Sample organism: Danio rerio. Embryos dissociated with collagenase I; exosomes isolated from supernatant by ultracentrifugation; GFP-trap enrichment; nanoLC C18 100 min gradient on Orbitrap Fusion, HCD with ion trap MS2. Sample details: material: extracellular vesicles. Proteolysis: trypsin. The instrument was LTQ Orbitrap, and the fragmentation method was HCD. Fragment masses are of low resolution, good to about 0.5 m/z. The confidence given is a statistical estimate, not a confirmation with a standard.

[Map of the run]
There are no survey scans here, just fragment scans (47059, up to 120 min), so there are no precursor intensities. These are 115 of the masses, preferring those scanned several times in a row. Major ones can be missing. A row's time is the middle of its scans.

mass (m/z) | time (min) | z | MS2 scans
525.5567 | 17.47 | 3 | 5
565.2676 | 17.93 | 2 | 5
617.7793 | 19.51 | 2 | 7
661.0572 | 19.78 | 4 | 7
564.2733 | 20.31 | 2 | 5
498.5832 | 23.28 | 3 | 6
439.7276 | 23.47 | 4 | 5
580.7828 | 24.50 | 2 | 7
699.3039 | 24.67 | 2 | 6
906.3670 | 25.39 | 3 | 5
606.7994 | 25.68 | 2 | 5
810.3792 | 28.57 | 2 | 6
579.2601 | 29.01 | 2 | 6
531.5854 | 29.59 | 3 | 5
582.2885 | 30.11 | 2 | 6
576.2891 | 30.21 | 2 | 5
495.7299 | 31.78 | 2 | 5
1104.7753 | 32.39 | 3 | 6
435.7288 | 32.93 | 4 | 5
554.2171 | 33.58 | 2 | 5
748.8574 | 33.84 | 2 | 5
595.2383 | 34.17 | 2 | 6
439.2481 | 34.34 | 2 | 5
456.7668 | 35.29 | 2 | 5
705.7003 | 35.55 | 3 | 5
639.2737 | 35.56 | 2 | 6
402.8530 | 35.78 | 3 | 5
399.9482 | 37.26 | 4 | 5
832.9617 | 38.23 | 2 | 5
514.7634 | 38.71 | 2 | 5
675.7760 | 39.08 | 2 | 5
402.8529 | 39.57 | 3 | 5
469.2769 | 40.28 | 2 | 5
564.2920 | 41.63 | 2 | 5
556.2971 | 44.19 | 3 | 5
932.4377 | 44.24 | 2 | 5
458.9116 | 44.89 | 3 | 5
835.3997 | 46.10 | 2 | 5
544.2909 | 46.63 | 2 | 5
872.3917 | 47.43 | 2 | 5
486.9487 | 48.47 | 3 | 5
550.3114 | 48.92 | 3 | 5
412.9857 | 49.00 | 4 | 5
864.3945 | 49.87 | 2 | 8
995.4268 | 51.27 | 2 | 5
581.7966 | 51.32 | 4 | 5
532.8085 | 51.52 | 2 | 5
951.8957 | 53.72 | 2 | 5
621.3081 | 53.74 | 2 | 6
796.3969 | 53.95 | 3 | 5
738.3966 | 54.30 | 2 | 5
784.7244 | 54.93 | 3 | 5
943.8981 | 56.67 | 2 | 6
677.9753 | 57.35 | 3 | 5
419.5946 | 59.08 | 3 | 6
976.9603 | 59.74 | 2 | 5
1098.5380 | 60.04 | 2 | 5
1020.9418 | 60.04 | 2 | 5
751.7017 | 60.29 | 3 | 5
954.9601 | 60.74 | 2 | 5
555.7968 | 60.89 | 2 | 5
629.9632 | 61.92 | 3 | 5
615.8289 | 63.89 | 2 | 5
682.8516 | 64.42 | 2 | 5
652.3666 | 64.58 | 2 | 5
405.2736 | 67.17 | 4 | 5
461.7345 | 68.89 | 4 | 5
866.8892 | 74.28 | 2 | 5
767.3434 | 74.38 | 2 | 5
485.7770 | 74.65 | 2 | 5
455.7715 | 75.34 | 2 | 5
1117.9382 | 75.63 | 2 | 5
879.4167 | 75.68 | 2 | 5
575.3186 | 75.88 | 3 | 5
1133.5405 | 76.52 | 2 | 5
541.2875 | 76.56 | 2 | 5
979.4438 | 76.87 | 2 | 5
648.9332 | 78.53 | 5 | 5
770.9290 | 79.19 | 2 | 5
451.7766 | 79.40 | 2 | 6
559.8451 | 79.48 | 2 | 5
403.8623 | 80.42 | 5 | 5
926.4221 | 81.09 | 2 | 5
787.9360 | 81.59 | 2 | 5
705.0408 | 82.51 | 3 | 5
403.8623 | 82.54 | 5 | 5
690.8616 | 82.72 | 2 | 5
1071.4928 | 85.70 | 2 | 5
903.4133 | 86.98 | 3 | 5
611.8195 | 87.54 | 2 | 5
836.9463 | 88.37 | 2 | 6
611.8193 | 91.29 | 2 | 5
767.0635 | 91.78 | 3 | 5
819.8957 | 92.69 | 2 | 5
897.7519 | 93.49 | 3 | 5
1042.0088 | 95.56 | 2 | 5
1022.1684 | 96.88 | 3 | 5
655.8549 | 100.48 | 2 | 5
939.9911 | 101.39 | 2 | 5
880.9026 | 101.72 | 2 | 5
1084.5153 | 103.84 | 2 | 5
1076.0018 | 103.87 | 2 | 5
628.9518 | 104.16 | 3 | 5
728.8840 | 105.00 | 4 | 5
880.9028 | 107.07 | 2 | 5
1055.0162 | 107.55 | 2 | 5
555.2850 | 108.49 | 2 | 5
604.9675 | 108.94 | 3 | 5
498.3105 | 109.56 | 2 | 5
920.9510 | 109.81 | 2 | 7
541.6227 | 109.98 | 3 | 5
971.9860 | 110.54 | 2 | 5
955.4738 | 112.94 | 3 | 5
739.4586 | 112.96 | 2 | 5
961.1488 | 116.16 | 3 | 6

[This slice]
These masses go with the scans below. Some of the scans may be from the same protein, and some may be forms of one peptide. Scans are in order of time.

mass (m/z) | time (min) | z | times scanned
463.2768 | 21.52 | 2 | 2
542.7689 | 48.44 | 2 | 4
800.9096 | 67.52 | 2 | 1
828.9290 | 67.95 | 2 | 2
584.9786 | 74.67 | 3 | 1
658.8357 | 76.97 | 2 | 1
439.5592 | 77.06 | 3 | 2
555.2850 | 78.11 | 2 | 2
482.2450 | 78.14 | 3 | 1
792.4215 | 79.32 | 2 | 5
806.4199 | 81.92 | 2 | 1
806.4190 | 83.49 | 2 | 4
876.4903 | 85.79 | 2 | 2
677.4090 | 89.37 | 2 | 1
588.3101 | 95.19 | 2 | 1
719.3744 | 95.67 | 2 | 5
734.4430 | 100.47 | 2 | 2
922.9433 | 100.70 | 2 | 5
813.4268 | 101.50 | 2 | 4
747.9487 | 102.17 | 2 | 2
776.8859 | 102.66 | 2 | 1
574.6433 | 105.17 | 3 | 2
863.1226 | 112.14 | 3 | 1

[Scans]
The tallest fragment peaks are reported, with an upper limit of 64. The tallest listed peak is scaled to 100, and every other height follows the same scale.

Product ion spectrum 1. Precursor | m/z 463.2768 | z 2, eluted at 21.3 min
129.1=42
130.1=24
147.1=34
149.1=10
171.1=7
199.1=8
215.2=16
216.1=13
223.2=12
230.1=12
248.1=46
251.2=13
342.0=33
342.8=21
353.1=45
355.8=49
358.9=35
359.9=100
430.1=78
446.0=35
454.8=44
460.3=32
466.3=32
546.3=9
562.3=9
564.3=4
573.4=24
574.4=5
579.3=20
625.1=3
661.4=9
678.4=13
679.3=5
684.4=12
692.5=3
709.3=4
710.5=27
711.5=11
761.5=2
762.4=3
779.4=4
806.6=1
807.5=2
Proposed sequence: TNHIIVTK 0.99
From: a variant or close relative of Vitellogenin 1 (vtg1, Q1LWN2)
Peak labels:
* 147.1 = y1
* 248.1 = y2
* 460.3 = y4
* 573.4 = y5
* 710.5 = y6
* 355.8 = y6²⁺
* 216.1 = b2
* 353.1 = b3
* 466.3 = b4
* 579.3 = b5
* 678.4 = b6
* 779.4 = b7
* 129.1 = y1-H2O
* 230.1 = y2-H2O
* 692.5 = y6-H2O
* 806.6 = y7-H2O
* 807.5 = y7-NH3
* 199.1 = b2-NH3
* 562.3 = b5-NH3
* 661.4 = b6-NH3
* 761.5 = b7-H2O
* 762.4 = b7-NH3
* 574.4 = y5 iso1
* 679.3 = b6 iso1
* 711.5 = y6 iso1

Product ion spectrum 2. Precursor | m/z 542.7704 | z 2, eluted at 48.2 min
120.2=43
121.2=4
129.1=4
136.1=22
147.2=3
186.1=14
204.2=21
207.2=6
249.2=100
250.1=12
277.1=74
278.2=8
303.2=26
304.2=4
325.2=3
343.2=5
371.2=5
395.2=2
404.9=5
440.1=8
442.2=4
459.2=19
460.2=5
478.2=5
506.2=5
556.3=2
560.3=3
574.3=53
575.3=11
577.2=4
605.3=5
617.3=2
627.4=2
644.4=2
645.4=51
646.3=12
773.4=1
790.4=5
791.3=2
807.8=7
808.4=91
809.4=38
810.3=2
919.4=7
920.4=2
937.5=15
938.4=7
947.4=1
Proposed sequence: FEYAN[+0.9840]GVVGK 0.98
From: Vitellogenin 1 (vtg1, Q1LWN2)
Peak labels:
* 147.2 = y1
* 204.2 = y2
* 303.2 = y3
* 459.2 = y5
* 574.3 = y6
* 645.4 = y7
* 808.4 = y8
* 404.9 = y8²⁺
* 937.5 = y9
* 277.1 = b2
* 440.1 = b3
* 938.4 = b9
* 129.1 = y1-H2O
* 186.1 = y2-H2O
* 442.2 = y5-NH3
* 556.3 = y6-H2O
* 627.4 = y7-H2O
* 790.4 = y8-H2O
* 919.4 = y9-H2O
* 249.2 = a2
* 136.1 = Y immonium
* 460.2 = y5 iso1
* 575.3 = y6 iso1
* 646.3 = y7 iso1
* 809.4 = y8 iso1

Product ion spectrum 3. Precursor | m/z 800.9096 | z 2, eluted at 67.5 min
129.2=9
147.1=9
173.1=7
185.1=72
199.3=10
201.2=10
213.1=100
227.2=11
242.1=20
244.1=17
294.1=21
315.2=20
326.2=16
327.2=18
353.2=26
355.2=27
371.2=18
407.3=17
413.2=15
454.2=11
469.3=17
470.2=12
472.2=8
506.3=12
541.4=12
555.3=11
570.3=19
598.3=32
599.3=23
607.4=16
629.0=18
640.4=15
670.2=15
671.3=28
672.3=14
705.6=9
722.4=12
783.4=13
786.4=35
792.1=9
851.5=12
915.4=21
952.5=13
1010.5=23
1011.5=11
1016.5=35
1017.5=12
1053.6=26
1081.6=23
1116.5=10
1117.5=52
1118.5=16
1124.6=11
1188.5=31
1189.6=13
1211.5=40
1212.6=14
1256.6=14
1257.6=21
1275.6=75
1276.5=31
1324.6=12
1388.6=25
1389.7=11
Proposed sequence: VLISATTEN[+0.9840]TYLM[+15.9949]K 0.95
From: Vitellogenin 1 (vtg1, Q1LWN2)
Peak labels:
* 147.1 = y1
* 294.1 = y2
* 407.3 = y3
* 570.3 = y4
* 671.3 = y5
* 786.4 = y6
* 915.4 = y7
* 1016.5 = y8
* 1117.5 = y9
* 1188.5 = y10
* 1275.6 = y11
* 1388.6 = y12
* 213.1 = b2
* 326.2 = b3
* 413.2 = b4
* 129.2 = y1-H2O
* 1257.6 = y11-H2O
* 185.1 = a2
* 792.1 = p-H2O²⁺
* 672.3 = y5 iso1
* 1017.5 = y8 iso1
* 1118.5 = y9 iso1
* 1189.6 = y10 iso1
* 1276.5 = y11 iso1
* 1389.7 = y12 iso1

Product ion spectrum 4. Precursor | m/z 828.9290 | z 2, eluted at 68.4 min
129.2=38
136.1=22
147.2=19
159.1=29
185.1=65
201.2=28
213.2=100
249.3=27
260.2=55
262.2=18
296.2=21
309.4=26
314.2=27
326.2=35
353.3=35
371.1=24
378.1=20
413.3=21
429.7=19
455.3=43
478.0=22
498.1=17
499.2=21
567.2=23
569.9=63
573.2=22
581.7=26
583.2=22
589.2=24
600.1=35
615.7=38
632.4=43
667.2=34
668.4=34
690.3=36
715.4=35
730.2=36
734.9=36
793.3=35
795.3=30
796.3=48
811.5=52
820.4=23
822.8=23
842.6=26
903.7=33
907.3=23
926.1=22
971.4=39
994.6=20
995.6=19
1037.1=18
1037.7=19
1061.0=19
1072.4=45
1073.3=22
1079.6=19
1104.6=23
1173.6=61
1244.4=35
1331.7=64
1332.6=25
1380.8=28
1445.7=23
Relative to scan 3, this peptide measures about 56.04 Da heavier. The peaks in common include scan 3's b2, b3, b4 and y1. Moved by the same mass: that scan's y7 to 971.4, y8 to 1072.4, y9 to 1173.6, y10 to 1244.4, y11 to 1331.7.
Proposed sequence: VLISATTE[+57.0215]NTYLM[+15.9949]K 0.55
From: Vitellogenin 1 (vtg1, Q1LWN2), if the peptide is right
Peak labels:
* 147.2 = y1
* 971.4 = y7
* 1072.4 = y8
* 1173.6 = y9
* 1244.4 = y10
* 1331.7 = y11
* 213.2 = b2
* 326.2 = b3
* 413.3 = b4
* 129.2 = y1-H2O
* 567.2 = b6-H2O
* 668.4 = b7-H2O
* 185.1 = a2
* 136.1 = Y immonium
* 1073.3 = y8 iso1
* 1332.6 = y11 iso1

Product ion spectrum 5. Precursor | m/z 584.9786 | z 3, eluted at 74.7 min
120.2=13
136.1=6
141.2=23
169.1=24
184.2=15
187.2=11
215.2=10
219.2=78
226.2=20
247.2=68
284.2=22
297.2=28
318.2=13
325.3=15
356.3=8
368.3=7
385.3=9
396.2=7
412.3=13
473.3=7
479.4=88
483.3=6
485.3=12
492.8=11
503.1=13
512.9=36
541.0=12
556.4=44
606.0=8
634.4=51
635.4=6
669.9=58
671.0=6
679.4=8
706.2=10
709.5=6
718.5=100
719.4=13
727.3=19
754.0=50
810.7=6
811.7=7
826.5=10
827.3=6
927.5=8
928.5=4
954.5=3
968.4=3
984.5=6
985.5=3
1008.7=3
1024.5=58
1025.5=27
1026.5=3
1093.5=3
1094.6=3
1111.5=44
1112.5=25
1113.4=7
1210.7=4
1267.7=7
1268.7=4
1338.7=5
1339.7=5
Proposed sequence: VFAPAGVSPTVM[+57.0215]NLHR 0.45; alternatively VFAPAGVSPTVMNLH[+57.0215]R 0.25
Same sequence; the site is what is uncertain.
From: Vitellogenin 1 (vtg1, Q1LWN2), if the peptide is right
Peak labels under the best match:
* 727.3 = y5
* 1024.5 = y8
* 512.9 = y8²⁺
* 1111.5 = y9
* 556.4 = y9²⁺
* 1210.7 = y10
* 606.0 = y10²⁺
* 1267.7 = y11
* 634.4 = y11²⁺
* 1338.7 = y12
* 669.9 = y12²⁺
* 718.5 = y13²⁺
* 479.4 = y13³⁺
* 754.0 = y14²⁺
* 503.1 = y14³⁺
* 247.2 = b2
* 318.2 = b3
* 1093.5 = y9-H2O
* 709.5 = y13-H2O²⁺
* 356.3 = b8-H2O²⁺
* 219.2 = a2
* 826.5 = y6 or b9
* 927.5 = y7 or b10
* 120.2 = F immonium
* 1025.5 = y8 iso1
* 1112.5 = y9 iso1
* 1268.7 = y11 iso1
* 1339.7 = y12 iso1

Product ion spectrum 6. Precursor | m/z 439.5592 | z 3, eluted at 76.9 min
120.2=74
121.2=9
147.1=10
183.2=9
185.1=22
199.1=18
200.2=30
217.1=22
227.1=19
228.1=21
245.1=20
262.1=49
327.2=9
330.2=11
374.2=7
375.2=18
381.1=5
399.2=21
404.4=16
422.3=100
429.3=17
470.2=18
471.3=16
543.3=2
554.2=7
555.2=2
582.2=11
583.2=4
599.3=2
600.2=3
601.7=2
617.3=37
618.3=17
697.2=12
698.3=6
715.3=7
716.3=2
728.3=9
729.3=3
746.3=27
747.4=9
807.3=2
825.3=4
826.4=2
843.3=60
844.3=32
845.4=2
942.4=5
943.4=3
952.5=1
Proposed sequence: FNLVPEFAHDK 0.99
From: Vitellogenin 1 (vtg1, Q1LWN2)
Peak labels:
* 147.1 = y1
* 399.2 = y3
* 200.2 = y3²⁺
* 470.2 = y4
* 617.3 = y5
* 746.3 = y6
* 374.2 = y6²⁺
* 843.3 = y7
* 422.3 = y7²⁺
* 942.4 = y8
* 375.2 = b3
* 381.1 = y3-H2O
* 599.3 = y5-H2O
* 600.2 = y5-NH3
* 728.3 = y6-H2O
* 825.3 = y7-H2O
* 554.2 = b5-NH3
* 245.1 = b2-NH3 or y2-NH3
* 262.1 = y2 or b2
* 120.2 = F immonium
* 555.2 = b5-NH3 iso1
* 618.3 = y5 iso1
* 747.4 = y6 iso1
* 826.4 = y7-H2O iso1
* 844.3 = y7 iso1
* 943.4 = y8 iso1

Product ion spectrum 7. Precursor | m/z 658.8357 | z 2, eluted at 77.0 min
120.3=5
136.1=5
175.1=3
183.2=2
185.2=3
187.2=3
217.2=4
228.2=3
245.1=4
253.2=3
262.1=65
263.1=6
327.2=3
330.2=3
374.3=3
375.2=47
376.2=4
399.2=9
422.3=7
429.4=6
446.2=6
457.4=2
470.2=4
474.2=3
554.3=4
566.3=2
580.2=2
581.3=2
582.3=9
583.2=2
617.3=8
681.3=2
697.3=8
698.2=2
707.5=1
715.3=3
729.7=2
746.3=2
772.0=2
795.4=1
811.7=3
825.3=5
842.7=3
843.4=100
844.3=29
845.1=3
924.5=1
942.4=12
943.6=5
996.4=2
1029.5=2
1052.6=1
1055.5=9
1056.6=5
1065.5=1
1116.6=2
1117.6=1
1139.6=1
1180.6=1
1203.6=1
Same neutral mass as scan 6, in a different charge state and at about the same time. Recurring here: that scan's b3, y3, y4, y5, y6, y7, y7²⁺ and y8.
Proposed sequence: FNLVPEFAHDK 0.99
From: Vitellogenin 1 (vtg1, Q1LWN2)
Peak labels:
* 399.2 = y3
* 470.2 = y4
* 617.3 = y5
* 746.3 = y6
* 843.4 = y7
* 422.3 = y7²⁺
* 942.4 = y8
* 375.2 = b3
* 474.2 = b4
* 825.3 = y7-H2O
* 554.3 = b5-NH3
* 446.2 = a4
* 262.1 = y2 or b2
* 1055.5 = y9 or b9
* 376.2 = b3 iso1
* 844.3 = y7 iso1
* 943.6 = y8 iso1

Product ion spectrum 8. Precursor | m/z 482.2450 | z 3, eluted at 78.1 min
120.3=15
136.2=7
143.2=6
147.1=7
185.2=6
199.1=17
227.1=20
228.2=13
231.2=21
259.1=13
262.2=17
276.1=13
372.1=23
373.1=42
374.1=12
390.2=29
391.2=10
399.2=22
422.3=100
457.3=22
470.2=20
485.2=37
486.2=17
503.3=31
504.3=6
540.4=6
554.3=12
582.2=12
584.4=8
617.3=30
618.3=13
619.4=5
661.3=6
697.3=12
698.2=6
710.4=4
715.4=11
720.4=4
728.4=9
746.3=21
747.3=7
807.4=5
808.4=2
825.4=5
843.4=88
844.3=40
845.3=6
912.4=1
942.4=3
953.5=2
Compared with scan 7, this peptide measures about 128.06 Da heavier. Shared peaks include scan 7's y3, y4, y5, y6, y7, y7²⁺ and y8. Moved by the same mass: scan 7's b3 to 503.3 (b4 here).
Proposed sequence: QFNLVPEFAHDK 0.99
From: Vitellogenin 1 (vtg1, Q1LWN2)
Peak labels:
* 147.1 = y1
* 262.2 = y2
* 399.2 = y3
* 470.2 = y4
* 617.3 = y5
* 746.3 = y6
* 843.4 = y7
* 422.3 = y7²⁺
* 942.4 = y8
* 276.1 = b2
* 390.2 = b3
* 503.3 = b4
* 728.4 = y6-H2O
* 825.4 = y7-H2O
* 259.1 = b2-NH3
* 372.1 = b3-H2O
* 373.1 = b3-NH3
* 485.2 = b4-H2O
* 584.4 = b5-H2O
* 374.1 = b3-NH3 iso1
* 391.2 = b3 iso1
* 504.3 = b4 iso1
* 618.3 = y5 iso1
* 747.3 = y6 iso1
* 844.3 = y7 iso1

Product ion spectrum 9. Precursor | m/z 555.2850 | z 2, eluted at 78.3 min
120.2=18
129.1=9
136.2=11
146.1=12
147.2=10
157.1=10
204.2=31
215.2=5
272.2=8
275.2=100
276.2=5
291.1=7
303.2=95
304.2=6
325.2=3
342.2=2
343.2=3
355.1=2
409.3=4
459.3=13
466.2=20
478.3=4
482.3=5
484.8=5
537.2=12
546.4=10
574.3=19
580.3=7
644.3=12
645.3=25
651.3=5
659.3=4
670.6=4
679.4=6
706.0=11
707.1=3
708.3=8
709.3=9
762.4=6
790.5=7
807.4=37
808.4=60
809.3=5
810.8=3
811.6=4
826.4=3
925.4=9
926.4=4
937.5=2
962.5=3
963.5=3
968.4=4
Relative to scan 2, this peptide measures about 25.03 Da heavier. The peaks in common include that scan's y2, y3 and y5. Moved by the same mass: scan 2's b9 to 963.5.
Proposed sequence: [+26.0157]-FEYANGVVGK 0.80
From: Vitellogenin 1 (vtg1, Q1LWN2), if the peptide is right
Peak labels:
* 204.2 = y2
* 303.2 = y3
* 459.3 = y5
* 644.3 = y7
* 807.4 = y8
* 466.2 = b3
* 537.2 = b4
* 651.3 = b5
* 708.3 = b6
* 963.5 = b9
* 129.1 = y1-H2O
* 146.1 = a1
* 275.2 = a2
* 546.4 = p-H2O²⁺
* 120.2 = F immonium
* 136.2 = Y immonium

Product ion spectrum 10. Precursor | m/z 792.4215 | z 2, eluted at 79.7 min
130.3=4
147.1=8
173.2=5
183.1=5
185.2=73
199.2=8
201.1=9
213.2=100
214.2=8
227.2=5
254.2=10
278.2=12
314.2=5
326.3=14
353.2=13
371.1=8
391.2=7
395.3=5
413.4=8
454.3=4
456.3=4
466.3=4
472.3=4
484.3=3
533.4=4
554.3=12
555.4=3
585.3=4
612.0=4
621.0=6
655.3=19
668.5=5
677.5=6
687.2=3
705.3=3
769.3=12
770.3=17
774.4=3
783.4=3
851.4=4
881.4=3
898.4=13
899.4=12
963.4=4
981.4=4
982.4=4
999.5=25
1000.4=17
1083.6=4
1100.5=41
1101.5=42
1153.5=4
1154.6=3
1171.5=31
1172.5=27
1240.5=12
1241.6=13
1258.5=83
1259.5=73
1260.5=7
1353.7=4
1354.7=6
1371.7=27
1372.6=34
Relative to scan 3, this peptide measures about 16.98 Da lighter. Shared peaks include that scan's b2, b3, b4 and y1. Shifted by that mass: scan 3's y6 to 769.3, y7 to 898.4, y8 to 999.5, y9 to 1100.5, y10 to 1171.5.
Proposed sequence: VLISATTENTYLMK 0.99
From: Vitellogenin 1 (vtg1, Q1LWN2)
Peak labels:
* 147.1 = y1
* 278.2 = y2
* 391.2 = y3
* 554.3 = y4
* 655.3 = y5
* 769.3 = y6
* 898.4 = y7
* 999.5 = y8
* 1100.5 = y9
* 1171.5 = y10
* 1258.5 = y11
* 1371.7 = y12
* 213.2 = b2
* 326.3 = b3
* 413.4 = b4
* 484.3 = b5
* 585.3 = b6
* 881.4 = y7-NH3
* 981.4 = y8-H2O
* 1083.6 = y9-NH3
* 1153.5 = y10-H2O
* 1240.5 = y11-H2O
* 1241.6 = y11-NH3
* 1353.7 = y12-H2O
* 1354.7 = y12-NH3
* 395.3 = b4-H2O
* 466.3 = b5-H2O
* 668.5 = b7-H2O
* 185.2 = a2
* 456.3 = a5
* 783.4 = p-H2O²⁺
* 555.4 = y4 iso1
* 1000.4 = y8 iso1
* 1154.6 = y10-H2O iso1
* 1172.5 = y10 iso1
* 1259.5 = y11 iso1

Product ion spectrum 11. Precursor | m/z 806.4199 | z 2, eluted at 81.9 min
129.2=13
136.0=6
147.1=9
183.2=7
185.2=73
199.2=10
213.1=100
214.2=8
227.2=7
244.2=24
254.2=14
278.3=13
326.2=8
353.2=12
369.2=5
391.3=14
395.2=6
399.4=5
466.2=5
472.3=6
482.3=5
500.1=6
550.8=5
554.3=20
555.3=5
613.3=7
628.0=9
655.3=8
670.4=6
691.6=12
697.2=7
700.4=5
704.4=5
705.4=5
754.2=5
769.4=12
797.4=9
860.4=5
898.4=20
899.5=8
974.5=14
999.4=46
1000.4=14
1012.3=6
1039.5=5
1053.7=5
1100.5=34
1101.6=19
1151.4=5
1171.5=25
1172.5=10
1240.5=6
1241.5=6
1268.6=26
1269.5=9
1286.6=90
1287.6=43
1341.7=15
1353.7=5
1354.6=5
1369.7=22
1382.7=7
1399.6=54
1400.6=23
Against scan 10, the neutral mass is about 28.00 Da heavier. Shared peaks include scan 10's y3, y4, y5, y6, y7, y8, y9 and y10. Moved by the same mass: that scan's b6 to 613.3, y11 to 1286.6, y12 to 1399.6.
Proposed sequence: VLIS[+27.9949]ATTENTYLMK 0.90
From: Vitellogenin 1 (vtg1, Q1LWN2)
Peak labels:
* 147.1 = y1
* 278.3 = y2
* 391.3 = y3
* 554.3 = y4
* 655.3 = y5
* 769.4 = y6
* 898.4 = y7
* 999.4 = y8
* 1100.5 = y9
* 550.8 = y9²⁺
* 1171.5 = y10
* 1286.6 = y11
* 1399.6 = y12
* 700.4 = y12²⁺
* 213.1 = b2
* 326.2 = b3
* 613.3 = b6
* 129.2 = y1-H2O
* 1268.6 = y11-H2O
* 1382.7 = y12-NH3
* 185.2 = a2
* 797.4 = p-H2O²⁺
* 136.0 = Y immonium
* 555.3 = y4 iso1
* 899.5 = y7 iso1
* 1000.4 = y8 iso1
* 1101.6 = y9 iso1
* 1172.5 = y10 iso1
* 1287.6 = y11 iso1
* 1400.6 = y12 iso1

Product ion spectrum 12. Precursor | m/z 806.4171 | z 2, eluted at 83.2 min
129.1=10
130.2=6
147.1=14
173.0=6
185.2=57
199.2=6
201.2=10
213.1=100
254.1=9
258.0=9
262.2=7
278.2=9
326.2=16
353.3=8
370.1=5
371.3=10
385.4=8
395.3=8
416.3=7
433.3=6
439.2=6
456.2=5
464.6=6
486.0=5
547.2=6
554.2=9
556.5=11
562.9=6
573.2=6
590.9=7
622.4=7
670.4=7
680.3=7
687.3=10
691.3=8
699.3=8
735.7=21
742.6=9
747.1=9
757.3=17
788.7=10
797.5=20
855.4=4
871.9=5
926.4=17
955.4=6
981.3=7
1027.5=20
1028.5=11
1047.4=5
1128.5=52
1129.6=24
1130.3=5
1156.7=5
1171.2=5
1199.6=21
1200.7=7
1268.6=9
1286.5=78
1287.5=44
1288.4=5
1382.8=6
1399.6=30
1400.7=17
Same precursor as scan 11. A modification may sit on another residue here, which would move the fragments between the two sites. The peaks in common include that scan's b2, b3, y1, y2, y4, y11 and y12.
Proposed sequence: VLISATTENT[+27.9949]YLMK 0.85
From: Vitellogenin 1 (vtg1, Q1LWN2)
Peak labels:
* 147.1 = y1
* 278.2 = y2
* 554.2 = y4
* 926.4 = y7
* 1027.5 = y8
* 1128.5 = y9
* 1199.6 = y10
* 1286.5 = y11
* 1399.6 = y12
* 757.3 = y13²⁺
* 213.1 = b2
* 326.2 = b3
* 129.1 = y1-H2O
* 1268.6 = y11-H2O
* 691.3 = y12-H2O²⁺
* 395.3 = b4-H2O
* 185.2 = a2
* 385.4 = a4
* 1028.5 = y8 iso1
* 1129.6 = y9 iso1
* 1200.7 = y10 iso1
* 1287.5 = y11 iso1
* 1400.7 = y12 iso1

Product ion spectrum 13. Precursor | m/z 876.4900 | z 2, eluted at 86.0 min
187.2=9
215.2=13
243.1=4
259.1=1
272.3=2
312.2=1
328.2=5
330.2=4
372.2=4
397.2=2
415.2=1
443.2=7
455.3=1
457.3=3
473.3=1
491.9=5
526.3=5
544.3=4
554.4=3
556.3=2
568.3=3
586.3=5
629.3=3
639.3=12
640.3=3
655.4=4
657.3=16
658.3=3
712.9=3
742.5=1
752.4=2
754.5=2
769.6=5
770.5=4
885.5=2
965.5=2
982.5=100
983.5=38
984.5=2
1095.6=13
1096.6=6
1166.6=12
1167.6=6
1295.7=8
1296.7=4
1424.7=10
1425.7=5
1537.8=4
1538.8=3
Proposed sequence: TIIEEAIPMVTGPKPR 0.99
From: a variant or close relative of Vitellogenin 1 (vtg1, Q1LWN2)
Peak labels:
* 554.4 = y5
* 655.4 = y6
* 754.5 = y7
* 885.5 = y8
* 443.2 = y8²⁺
* 982.5 = y9
* 491.9 = y9²⁺
* 1095.6 = y10
* 1166.6 = y11
* 1295.7 = y12
* 1424.7 = y13
* 712.9 = y13²⁺
* 1537.8 = y14
* 769.6 = y14²⁺
* 215.2 = b2
* 328.2 = b3
* 457.3 = b4
* 586.3 = b5
* 657.3 = b6
* 770.5 = b7
* 965.5 = y9-NH3
* 568.3 = b5-H2O
* 639.3 = b6-H2O
* 752.4 = b7-H2O
* 187.2 = a2
* 629.3 = a6
* 658.3 = b6 iso1
* 983.5 = y9 iso1
* 1096.6 = y10 iso1
* 1167.6 = y11 iso1
* 1296.7 = y12 iso1
* 1425.7 = y13 iso1
* 1538.8 = y14 iso1

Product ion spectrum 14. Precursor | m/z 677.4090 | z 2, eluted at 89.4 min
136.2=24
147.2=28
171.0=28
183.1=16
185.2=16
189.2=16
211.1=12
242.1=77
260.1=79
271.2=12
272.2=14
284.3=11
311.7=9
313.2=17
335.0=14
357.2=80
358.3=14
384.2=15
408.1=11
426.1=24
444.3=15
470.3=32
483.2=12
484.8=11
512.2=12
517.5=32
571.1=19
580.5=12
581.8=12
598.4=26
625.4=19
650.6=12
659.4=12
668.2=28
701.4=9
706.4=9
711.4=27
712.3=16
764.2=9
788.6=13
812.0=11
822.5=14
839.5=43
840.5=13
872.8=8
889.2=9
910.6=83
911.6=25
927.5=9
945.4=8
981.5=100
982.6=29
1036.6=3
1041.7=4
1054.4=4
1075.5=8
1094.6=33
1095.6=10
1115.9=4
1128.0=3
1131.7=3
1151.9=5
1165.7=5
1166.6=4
Proposed sequence: TSALAAQLQIPIK 0.99
From: Vitellogenin 1 (vtg1, Q1LWN2)
Peak labels:
* 147.2 = y1
* 357.2 = y3
* 470.3 = y4
* 598.4 = y5
* 711.4 = y6
* 839.5 = y7
* 910.6 = y8
* 981.5 = y9
* 1094.6 = y10
* 1165.7 = y11
* 189.2 = b2
* 444.3 = b5
* 822.5 = y7-NH3
* 171.0 = b2-H2O
* 426.1 = b5-H2O
* 625.4 = b7-H2O
* 242.1 = b3-H2O or y2-H2O
* 260.1 = b3 or y2
* 358.3 = y3 iso1
* 712.3 = y6 iso1
* 840.5 = y7 iso1
* 911.6 = y8 iso1
* 982.6 = y9 iso1
* 1095.6 = y10 iso1
* 1166.6 = y11 iso1

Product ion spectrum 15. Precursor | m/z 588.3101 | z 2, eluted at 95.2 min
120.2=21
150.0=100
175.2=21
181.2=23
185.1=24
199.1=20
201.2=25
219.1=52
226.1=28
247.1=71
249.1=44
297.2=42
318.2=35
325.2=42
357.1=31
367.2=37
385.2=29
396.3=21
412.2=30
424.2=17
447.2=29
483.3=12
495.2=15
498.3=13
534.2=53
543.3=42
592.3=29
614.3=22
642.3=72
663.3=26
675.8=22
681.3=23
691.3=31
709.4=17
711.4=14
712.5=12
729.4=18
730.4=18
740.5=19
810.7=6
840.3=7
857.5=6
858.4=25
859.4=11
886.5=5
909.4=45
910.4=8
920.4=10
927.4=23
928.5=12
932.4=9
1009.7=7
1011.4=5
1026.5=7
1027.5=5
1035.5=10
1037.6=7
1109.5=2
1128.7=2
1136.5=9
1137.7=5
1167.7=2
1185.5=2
Proposed sequence: VFAPAGVSPTVM 0.99
From: Vitellogenin 1 (vtg1, Q1LWN2)
Peak labels:
* 150.0 = y1
* 249.1 = y2
* 447.2 = y4
* 534.2 = y5
* 858.4 = y9
* 247.1 = b2
* 318.2 = b3
* 543.3 = b6
* 642.3 = b7
* 729.4 = b8
* 927.4 = b10
* 1026.5 = b11
* 840.3 = y9-H2O
* 711.4 = b8-H2O
* 909.4 = b10-H2O
* 219.1 = a2
* 120.2 = F immonium
* 859.4 = y9 iso1
* 910.4 = b10-H2O iso1
* 928.5 = b10 iso1
* 1027.5 = b11 iso1

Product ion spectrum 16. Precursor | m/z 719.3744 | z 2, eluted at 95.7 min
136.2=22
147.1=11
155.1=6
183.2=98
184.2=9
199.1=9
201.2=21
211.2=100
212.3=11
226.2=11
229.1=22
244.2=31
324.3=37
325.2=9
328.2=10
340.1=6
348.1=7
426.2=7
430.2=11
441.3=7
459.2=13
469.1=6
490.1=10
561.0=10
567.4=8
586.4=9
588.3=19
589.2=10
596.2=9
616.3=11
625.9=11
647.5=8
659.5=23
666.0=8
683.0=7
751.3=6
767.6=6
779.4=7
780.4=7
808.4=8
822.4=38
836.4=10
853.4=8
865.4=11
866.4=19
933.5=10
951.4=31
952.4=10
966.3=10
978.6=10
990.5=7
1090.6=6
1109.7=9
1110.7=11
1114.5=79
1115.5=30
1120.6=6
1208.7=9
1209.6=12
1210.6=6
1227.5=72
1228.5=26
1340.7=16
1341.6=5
Proposed sequence: PLLYEYAGTWPK 0.99
From: Vitellogenin 1 (vtg1, Q1LWN2)
Peak labels:
* 147.1 = y1
* 244.2 = y2
* 430.2 = y3
* 588.3 = y5
* 822.4 = y7
* 951.4 = y8
* 1114.5 = y9
* 1227.5 = y10
* 1340.7 = y11
* 211.2 = b2
* 324.3 = b3
* 616.3 = b5
* 779.4 = b6
* 226.2 = y2-H2O
* 933.5 = y8-H2O
* 1209.6 = y10-H2O
* 990.5 = b9-H2O
* 183.2 = a2
* 459.2 = a4
* 751.3 = a6
* 136.2 = Y immonium
* 952.4 = y8 iso1
* 1115.5 = y9 iso1
* 1228.5 = y10 iso1
* 1341.6 = y11 iso1

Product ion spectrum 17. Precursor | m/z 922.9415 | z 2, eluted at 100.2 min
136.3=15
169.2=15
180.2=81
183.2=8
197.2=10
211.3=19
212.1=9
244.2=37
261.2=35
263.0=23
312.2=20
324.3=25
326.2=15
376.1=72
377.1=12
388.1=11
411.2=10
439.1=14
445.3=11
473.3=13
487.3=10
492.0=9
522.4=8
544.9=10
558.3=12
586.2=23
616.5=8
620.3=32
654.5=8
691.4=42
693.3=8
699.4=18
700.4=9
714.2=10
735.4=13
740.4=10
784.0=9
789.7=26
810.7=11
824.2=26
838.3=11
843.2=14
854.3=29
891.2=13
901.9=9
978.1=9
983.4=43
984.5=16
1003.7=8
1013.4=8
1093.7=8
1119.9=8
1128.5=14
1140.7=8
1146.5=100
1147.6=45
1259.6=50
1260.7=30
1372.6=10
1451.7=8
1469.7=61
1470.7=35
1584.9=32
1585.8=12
Proposed sequence: LM[+15.9949]DPLLYEYAGTW[+31.9898]PK 0.90
From: Vitellogenin 1 (vtg1, Q1LWN2)
Peak labels:
* 244.2 = y2
* 620.3 = y5
* 691.4 = y6
* 854.3 = y7
* 983.4 = y8
* 1146.5 = y9
* 1259.6 = y10
* 1372.6 = y11
* 1469.7 = y12
* 735.4 = y12²⁺
* 1584.9 = y13
* 261.2 = b2
* 376.1 = b3
* 473.3 = b4
* 586.2 = b5
* 699.4 = b6
* 1128.5 = y9-H2O
* 1451.7 = y12-H2O
* 784.0 = y13-H2O²⁺
* 558.3 = a5
* 445.3 = a4 or y3-NH3
* 377.1 = b3 iso1
* 700.4 = b6 iso1
* 984.5 = y8 iso1
* 1147.6 = y9 iso1
* 1260.7 = y10 iso1
* 1470.7 = y12 iso1
* 1585.8 = y13 iso1

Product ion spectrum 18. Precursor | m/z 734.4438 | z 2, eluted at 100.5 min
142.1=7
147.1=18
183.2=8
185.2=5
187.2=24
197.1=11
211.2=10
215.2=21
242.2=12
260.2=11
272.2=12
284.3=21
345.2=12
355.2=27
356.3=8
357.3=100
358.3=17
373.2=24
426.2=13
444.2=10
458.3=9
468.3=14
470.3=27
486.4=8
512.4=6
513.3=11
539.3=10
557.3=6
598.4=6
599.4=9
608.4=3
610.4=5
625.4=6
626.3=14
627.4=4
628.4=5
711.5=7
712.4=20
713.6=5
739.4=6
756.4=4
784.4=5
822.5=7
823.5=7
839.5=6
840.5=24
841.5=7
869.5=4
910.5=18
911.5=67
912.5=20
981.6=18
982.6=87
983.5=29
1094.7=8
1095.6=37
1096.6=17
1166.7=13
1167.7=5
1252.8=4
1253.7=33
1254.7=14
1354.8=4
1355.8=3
Against scan 14, this peptide measures about 114.07 Da heavier. Shared peaks include scan 14's y1, y3 and y4. Shifted by that mass: that scan's y5 to 712.4 (y6 here), y9 to 1095.6 (y10 here).
Proposed sequence: LTSALAAQLQ[+0.9840]IPIK 0.90; alternatively LTSALAAQ[+0.9840]LQIPIK 0.05
Same sequence; the site is what is uncertain.
From: Vitellogenin 1 (vtg1, Q1LWN2)
Peak labels under the best match:
* 147.1 = y1
* 260.2 = y2
* 357.3 = y3
* 470.3 = y4
* 599.4 = y5
* 712.4 = y6
* 840.5 = y7
* 911.5 = y8
* 982.6 = y9
* 1095.6 = y10
* 1166.7 = y11
* 1253.7 = y12
* 1354.8 = y13
* 215.2 = b2
* 373.2 = b4
* 486.4 = b5
* 557.3 = b6
* 628.4 = b7
* 756.4 = b8
* 869.5 = b9
* 242.2 = y2-H2O
* 822.5 = y7-H2O
* 823.5 = y7-NH3
* 197.1 = b2-H2O
* 284.3 = b3-H2O
* 355.2 = b4-H2O
* 468.3 = b5-H2O
* 539.3 = b6-H2O
* 610.4 = b7-H2O
* 739.4 = b8-NH3
* 1094.7 = b11-NH3
* 187.2 = a2
* 345.2 = a4
* 458.3 = a5
* 356.3 = b4-H2O iso1
* 358.3 = y3 iso1
* 713.6 = y6 iso1
* 912.5 = y8 iso1
* 983.5 = y9 iso1
* 1096.6 = y10 iso1
* 1167.7 = y11 iso1
* 1254.7 = y12 iso1
* 1355.8 = y13 iso1

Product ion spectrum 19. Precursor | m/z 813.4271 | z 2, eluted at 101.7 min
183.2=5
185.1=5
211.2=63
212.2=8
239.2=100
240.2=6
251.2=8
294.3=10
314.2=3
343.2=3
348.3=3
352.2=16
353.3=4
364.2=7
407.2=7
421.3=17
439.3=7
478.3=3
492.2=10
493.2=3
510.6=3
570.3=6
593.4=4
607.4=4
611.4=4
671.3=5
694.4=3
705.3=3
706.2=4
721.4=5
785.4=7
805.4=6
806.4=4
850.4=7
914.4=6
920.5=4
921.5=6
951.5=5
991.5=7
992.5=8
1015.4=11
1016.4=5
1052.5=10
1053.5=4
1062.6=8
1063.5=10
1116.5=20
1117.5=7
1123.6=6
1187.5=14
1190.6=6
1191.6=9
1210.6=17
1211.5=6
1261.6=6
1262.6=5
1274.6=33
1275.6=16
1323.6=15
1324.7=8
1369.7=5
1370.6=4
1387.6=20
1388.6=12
Against scan 3, the neutral mass is about 25.04 Da heavier. The peaks in common include that scan's y2, y3, y4 and y5.
Proposed sequence: [+26.0157]-VLISATTENTYLM[+15.9949]K 0.75
From: Vitellogenin 1 (vtg1, Q1LWN2), if the peptide is right
Peak labels:
* 294.3 = y2
* 407.2 = y3
* 570.3 = y4
* 671.3 = y5
* 785.4 = y6
* 914.4 = y7
* 1015.4 = y8
* 1116.5 = y9
* 1187.5 = y10
* 1274.6 = y11
* 1387.6 = y12
* 239.2 = b2
* 352.2 = b3
* 439.3 = b4
* 611.4 = b6
* 1369.7 = y12-H2O
* 421.3 = b4-H2O
* 492.2 = b5-H2O
* 593.4 = b6-H2O
* 211.2 = a2
* 1191.6 = a11
* 353.3 = b3 iso1
* 493.2 = b5-H2O iso1
* 1016.4 = y8 iso1
* 1117.5 = y9 iso1
* 1275.6 = y11 iso1
* 1388.6 = y12 iso1

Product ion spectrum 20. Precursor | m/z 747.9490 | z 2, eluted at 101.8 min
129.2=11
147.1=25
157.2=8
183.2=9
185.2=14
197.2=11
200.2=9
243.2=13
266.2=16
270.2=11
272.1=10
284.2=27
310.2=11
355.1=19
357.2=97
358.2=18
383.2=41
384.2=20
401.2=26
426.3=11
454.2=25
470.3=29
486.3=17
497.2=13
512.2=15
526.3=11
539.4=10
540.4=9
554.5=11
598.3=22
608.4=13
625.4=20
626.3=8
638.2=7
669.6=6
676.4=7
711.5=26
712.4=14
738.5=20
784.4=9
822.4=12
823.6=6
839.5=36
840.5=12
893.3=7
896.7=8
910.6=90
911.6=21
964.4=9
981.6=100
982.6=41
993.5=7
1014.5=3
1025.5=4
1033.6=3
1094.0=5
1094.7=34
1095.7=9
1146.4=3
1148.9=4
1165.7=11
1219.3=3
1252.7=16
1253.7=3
Compared with scan 18, this peptide measures about 27.01 Da heavier. The peaks in common include that scan's y1, y3 and y4.
Proposed sequence: LT[+27.9949]SALAAQLQIPIK 0.75; alternatively [+27.9949]-LTSALAAQLQIPIK 0.10
Same sequence; the site is what is uncertain.
From: Vitellogenin 1 (vtg1, Q1LWN2)
Peak labels under the best match:
* 147.1 = y1
* 357.2 = y3
* 470.3 = y4
* 598.3 = y5
* 711.5 = y6
* 839.5 = y7
* 910.6 = y8
* 981.6 = y9
* 1094.7 = y10
* 1165.7 = y11
* 1252.7 = y12
* 243.2 = b2
* 401.2 = b4
* 784.4 = b8
* 1025.5 = b10
* 822.4 = y7-NH3
* 383.2 = b4-H2O
* 638.2 = b7-H2O
* 486.3 = a5
* 358.2 = y3 iso1
* 712.4 = y6 iso1
* 823.6 = y7-NH3 iso1
* 840.5 = y7 iso1
* 911.6 = y8 iso1
* 982.6 = y9 iso1
* 1095.7 = y10 iso1
* 1253.7 = y12 iso1

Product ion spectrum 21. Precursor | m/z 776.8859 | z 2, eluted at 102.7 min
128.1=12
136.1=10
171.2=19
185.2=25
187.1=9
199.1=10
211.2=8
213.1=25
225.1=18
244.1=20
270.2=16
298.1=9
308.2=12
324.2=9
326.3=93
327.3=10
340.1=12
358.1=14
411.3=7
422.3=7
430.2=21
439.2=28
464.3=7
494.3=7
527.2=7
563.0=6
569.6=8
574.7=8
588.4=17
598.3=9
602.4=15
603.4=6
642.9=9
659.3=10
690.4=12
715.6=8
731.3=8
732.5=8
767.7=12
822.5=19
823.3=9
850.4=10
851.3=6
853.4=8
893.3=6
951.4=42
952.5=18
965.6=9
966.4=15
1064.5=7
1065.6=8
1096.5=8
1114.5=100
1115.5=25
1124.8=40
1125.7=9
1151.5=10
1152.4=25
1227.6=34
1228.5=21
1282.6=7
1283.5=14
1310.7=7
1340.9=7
Relative to scan 16, the neutral mass is about 115.02 Da heavier. Shared peaks include that scan's y2, y3, y5, y7, y8, y9, y10 and y11. Moved by the same mass: that scan's b2 to 326.3 (b3 here), b3 to 439.2 (b4 here), b5 to 731.3 (b6 here).
Proposed sequence: DPLLYEYAGTWPK 0.99
From: Vitellogenin 1 (vtg1, Q1LWN2)
Peak labels:
* 244.1 = y2
* 430.2 = y3
* 588.4 = y5
* 659.3 = y6
* 822.5 = y7
* 951.4 = y8
* 1114.5 = y9
* 1227.6 = y10
* 1340.9 = y11
* 213.1 = b2
* 326.3 = b3
* 439.2 = b4
* 602.4 = b5
* 731.3 = b6
* 965.6 = b8
* 1096.5 = y9-H2O
* 308.2 = b3-H2O
* 185.2 = a2
* 298.1 = a3
* 411.3 = a4
* 767.7 = p-H2O²⁺
* 136.1 = Y immonium
* 603.4 = b5 iso1
* 823.3 = y7 iso1
* 952.5 = y8 iso1
* 1115.5 = y9 iso1
* 1228.5 = y10 iso1

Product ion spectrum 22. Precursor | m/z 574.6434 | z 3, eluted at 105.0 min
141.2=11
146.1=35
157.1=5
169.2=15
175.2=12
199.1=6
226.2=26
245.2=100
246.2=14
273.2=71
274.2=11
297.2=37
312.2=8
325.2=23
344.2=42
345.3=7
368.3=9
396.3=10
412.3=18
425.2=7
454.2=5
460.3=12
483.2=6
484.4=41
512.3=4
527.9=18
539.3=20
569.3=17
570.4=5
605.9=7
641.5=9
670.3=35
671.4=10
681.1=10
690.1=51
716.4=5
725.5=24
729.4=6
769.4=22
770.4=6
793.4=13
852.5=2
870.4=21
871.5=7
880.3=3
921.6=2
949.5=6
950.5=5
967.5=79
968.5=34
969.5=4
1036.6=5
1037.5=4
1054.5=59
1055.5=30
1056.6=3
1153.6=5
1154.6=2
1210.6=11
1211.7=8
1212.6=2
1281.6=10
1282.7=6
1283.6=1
Proposed sequence: [+26.0157]-VFAPAGVSPTVMNLHR 0.85
From: Vitellogenin 1 (vtg1, Q1LWN2)
Peak labels:
* 175.2 = y1
* 312.2 = y2
* 425.2 = y3
* 539.3 = y4
* 670.3 = y5
* 769.4 = y6
* 870.4 = y7
* 967.5 = y8
* 484.4 = y8²⁺
* 1054.5 = y9
* 527.9 = y9²⁺
* 1153.6 = y10
* 1210.6 = y11
* 605.9 = y11²⁺
* 1281.6 = y12
* 641.5 = y12²⁺
* 690.1 = y13²⁺
* 460.3 = y13³⁺
* 725.5 = y14²⁺
* 273.2 = b2
* 344.2 = b3
* 512.3 = b5
* 569.3 = b6
* 852.5 = b9
* 949.5 = y8-H2O
* 1036.6 = y9-H2O
* 716.4 = y14-H2O²⁺
* 245.2 = a2
* 570.4 = b6 iso1
* 671.4 = y5 iso1
* 770.4 = y6 iso1
* 871.5 = y7 iso1
* 968.5 = y8 iso1
* 1055.5 = y9 iso1
* 1154.6 = y10 iso1
* 1211.7 = y11 iso1
* 1282.7 = y12 iso1

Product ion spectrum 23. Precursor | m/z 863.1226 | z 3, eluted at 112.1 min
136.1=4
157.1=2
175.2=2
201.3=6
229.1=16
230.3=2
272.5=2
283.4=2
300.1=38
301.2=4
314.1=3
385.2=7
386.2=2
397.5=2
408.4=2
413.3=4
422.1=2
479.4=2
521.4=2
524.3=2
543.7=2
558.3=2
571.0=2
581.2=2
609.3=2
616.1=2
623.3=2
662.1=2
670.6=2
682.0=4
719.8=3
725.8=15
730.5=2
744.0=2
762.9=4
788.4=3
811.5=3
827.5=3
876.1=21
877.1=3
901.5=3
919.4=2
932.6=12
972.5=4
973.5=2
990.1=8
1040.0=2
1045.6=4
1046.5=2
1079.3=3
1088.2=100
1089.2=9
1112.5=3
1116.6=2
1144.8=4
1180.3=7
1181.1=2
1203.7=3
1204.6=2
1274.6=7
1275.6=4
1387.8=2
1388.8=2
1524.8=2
Proposed sequence: VEALPVDLPEHIASASFETHAVVR 0.99
From: a variant or close relative of Vitellogenin 1 (vtg1, Q1LWN2)
Peak labels:
* 175.2 = y1
* 811.5 = y7
* 1116.6 = y10
* 1203.7 = y11
* 1274.6 = y12
* 1387.8 = y13
* 827.5 = y15²⁺
* 876.1 = y16²⁺
* 932.6 = y17²⁺
* 990.1 = y18²⁺
* 1088.2 = y20²⁺
* 725.8 = y20³⁺
* 1144.8 = y21²⁺
* 1180.3 = y22²⁺
* 229.1 = b2
* 300.1 = b3
* 413.3 = b4
* 609.3 = b6
* 201.3 = a2
* 385.2 = a4
* 1204.6 = y11 iso1
* 1275.6 = y12 iso1
* 1388.8 = y13 iso1

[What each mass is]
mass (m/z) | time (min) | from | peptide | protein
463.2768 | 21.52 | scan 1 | TNHIIVTK | a variant or close relative of vtg1
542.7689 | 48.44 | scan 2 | FEYAN[+0.9840]GVVGK | vtg1
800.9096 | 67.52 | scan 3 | VLISATTEN[+0.9840]TYLM[+15.9949]K | vtg1
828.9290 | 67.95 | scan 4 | VLISATTE[+57.0215]NTYLM[+15.9949]K (uncertain) | vtg1, if the peptide is right
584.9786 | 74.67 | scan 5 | VFAPAGVSPTVM[+57.0215]NLHR (only a guess) | vtg1, if the peptide is right
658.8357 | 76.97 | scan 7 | FNLVPEFAHDK | vtg1
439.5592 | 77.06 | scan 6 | FNLVPEFAHDK | vtg1
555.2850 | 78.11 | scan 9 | [+26.0157]-FEYANGVVGK (uncertain) | vtg1, if the peptide is right
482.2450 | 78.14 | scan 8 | QFNLVPEFAHDK | vtg1
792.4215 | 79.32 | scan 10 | VLISATTENTYLMK | vtg1
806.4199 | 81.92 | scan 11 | VLIS[+27.9949]ATTENTYLMK | vtg1
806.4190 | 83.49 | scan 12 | VLISATTENT[+27.9949]YLMK | vtg1
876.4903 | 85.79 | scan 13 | TIIEEAIPMVTGPKPR | a variant or close relative of vtg1
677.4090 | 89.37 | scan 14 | TSALAAQLQIPIK | vtg1
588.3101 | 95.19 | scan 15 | VFAPAGVSPTVM | vtg1
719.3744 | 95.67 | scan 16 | PLLYEYAGTWPK | vtg1
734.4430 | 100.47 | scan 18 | LTSALAAQLQ[+0.9840]IPIK (site uncertain) | vtg1
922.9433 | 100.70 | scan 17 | LM[+15.9949]DPLLYEYAGTW[+31.9898]PK | vtg1
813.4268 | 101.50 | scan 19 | [+26.0157]-VLISATTENTYLM[+15.9949]K (uncertain) | vtg1, if the peptide is right
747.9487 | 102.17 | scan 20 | LT[+27.9949]SALAAQLQIPIK (site uncertain) | vtg1
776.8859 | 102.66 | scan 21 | DPLLYEYAGTWPK | vtg1
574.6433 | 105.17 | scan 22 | [+26.0157]-VFAPAGVSPTVMNLHR | vtg1
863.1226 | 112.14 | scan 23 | VEALPVDLPEHIASASFETHAVVR | a variant or close relative of vtg1

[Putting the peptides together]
- Scans 1, 2, 3, 6, 7, 8, 10, 11, 12, 13, 14, 15, 16, 17, 18, 20, 21, 22 and 23: 14 peptides of Vitellogenin 1 (vtg1, Q1LWN2) or of its close relatives. Scans 4, 5, 9 and 19 may belong here too.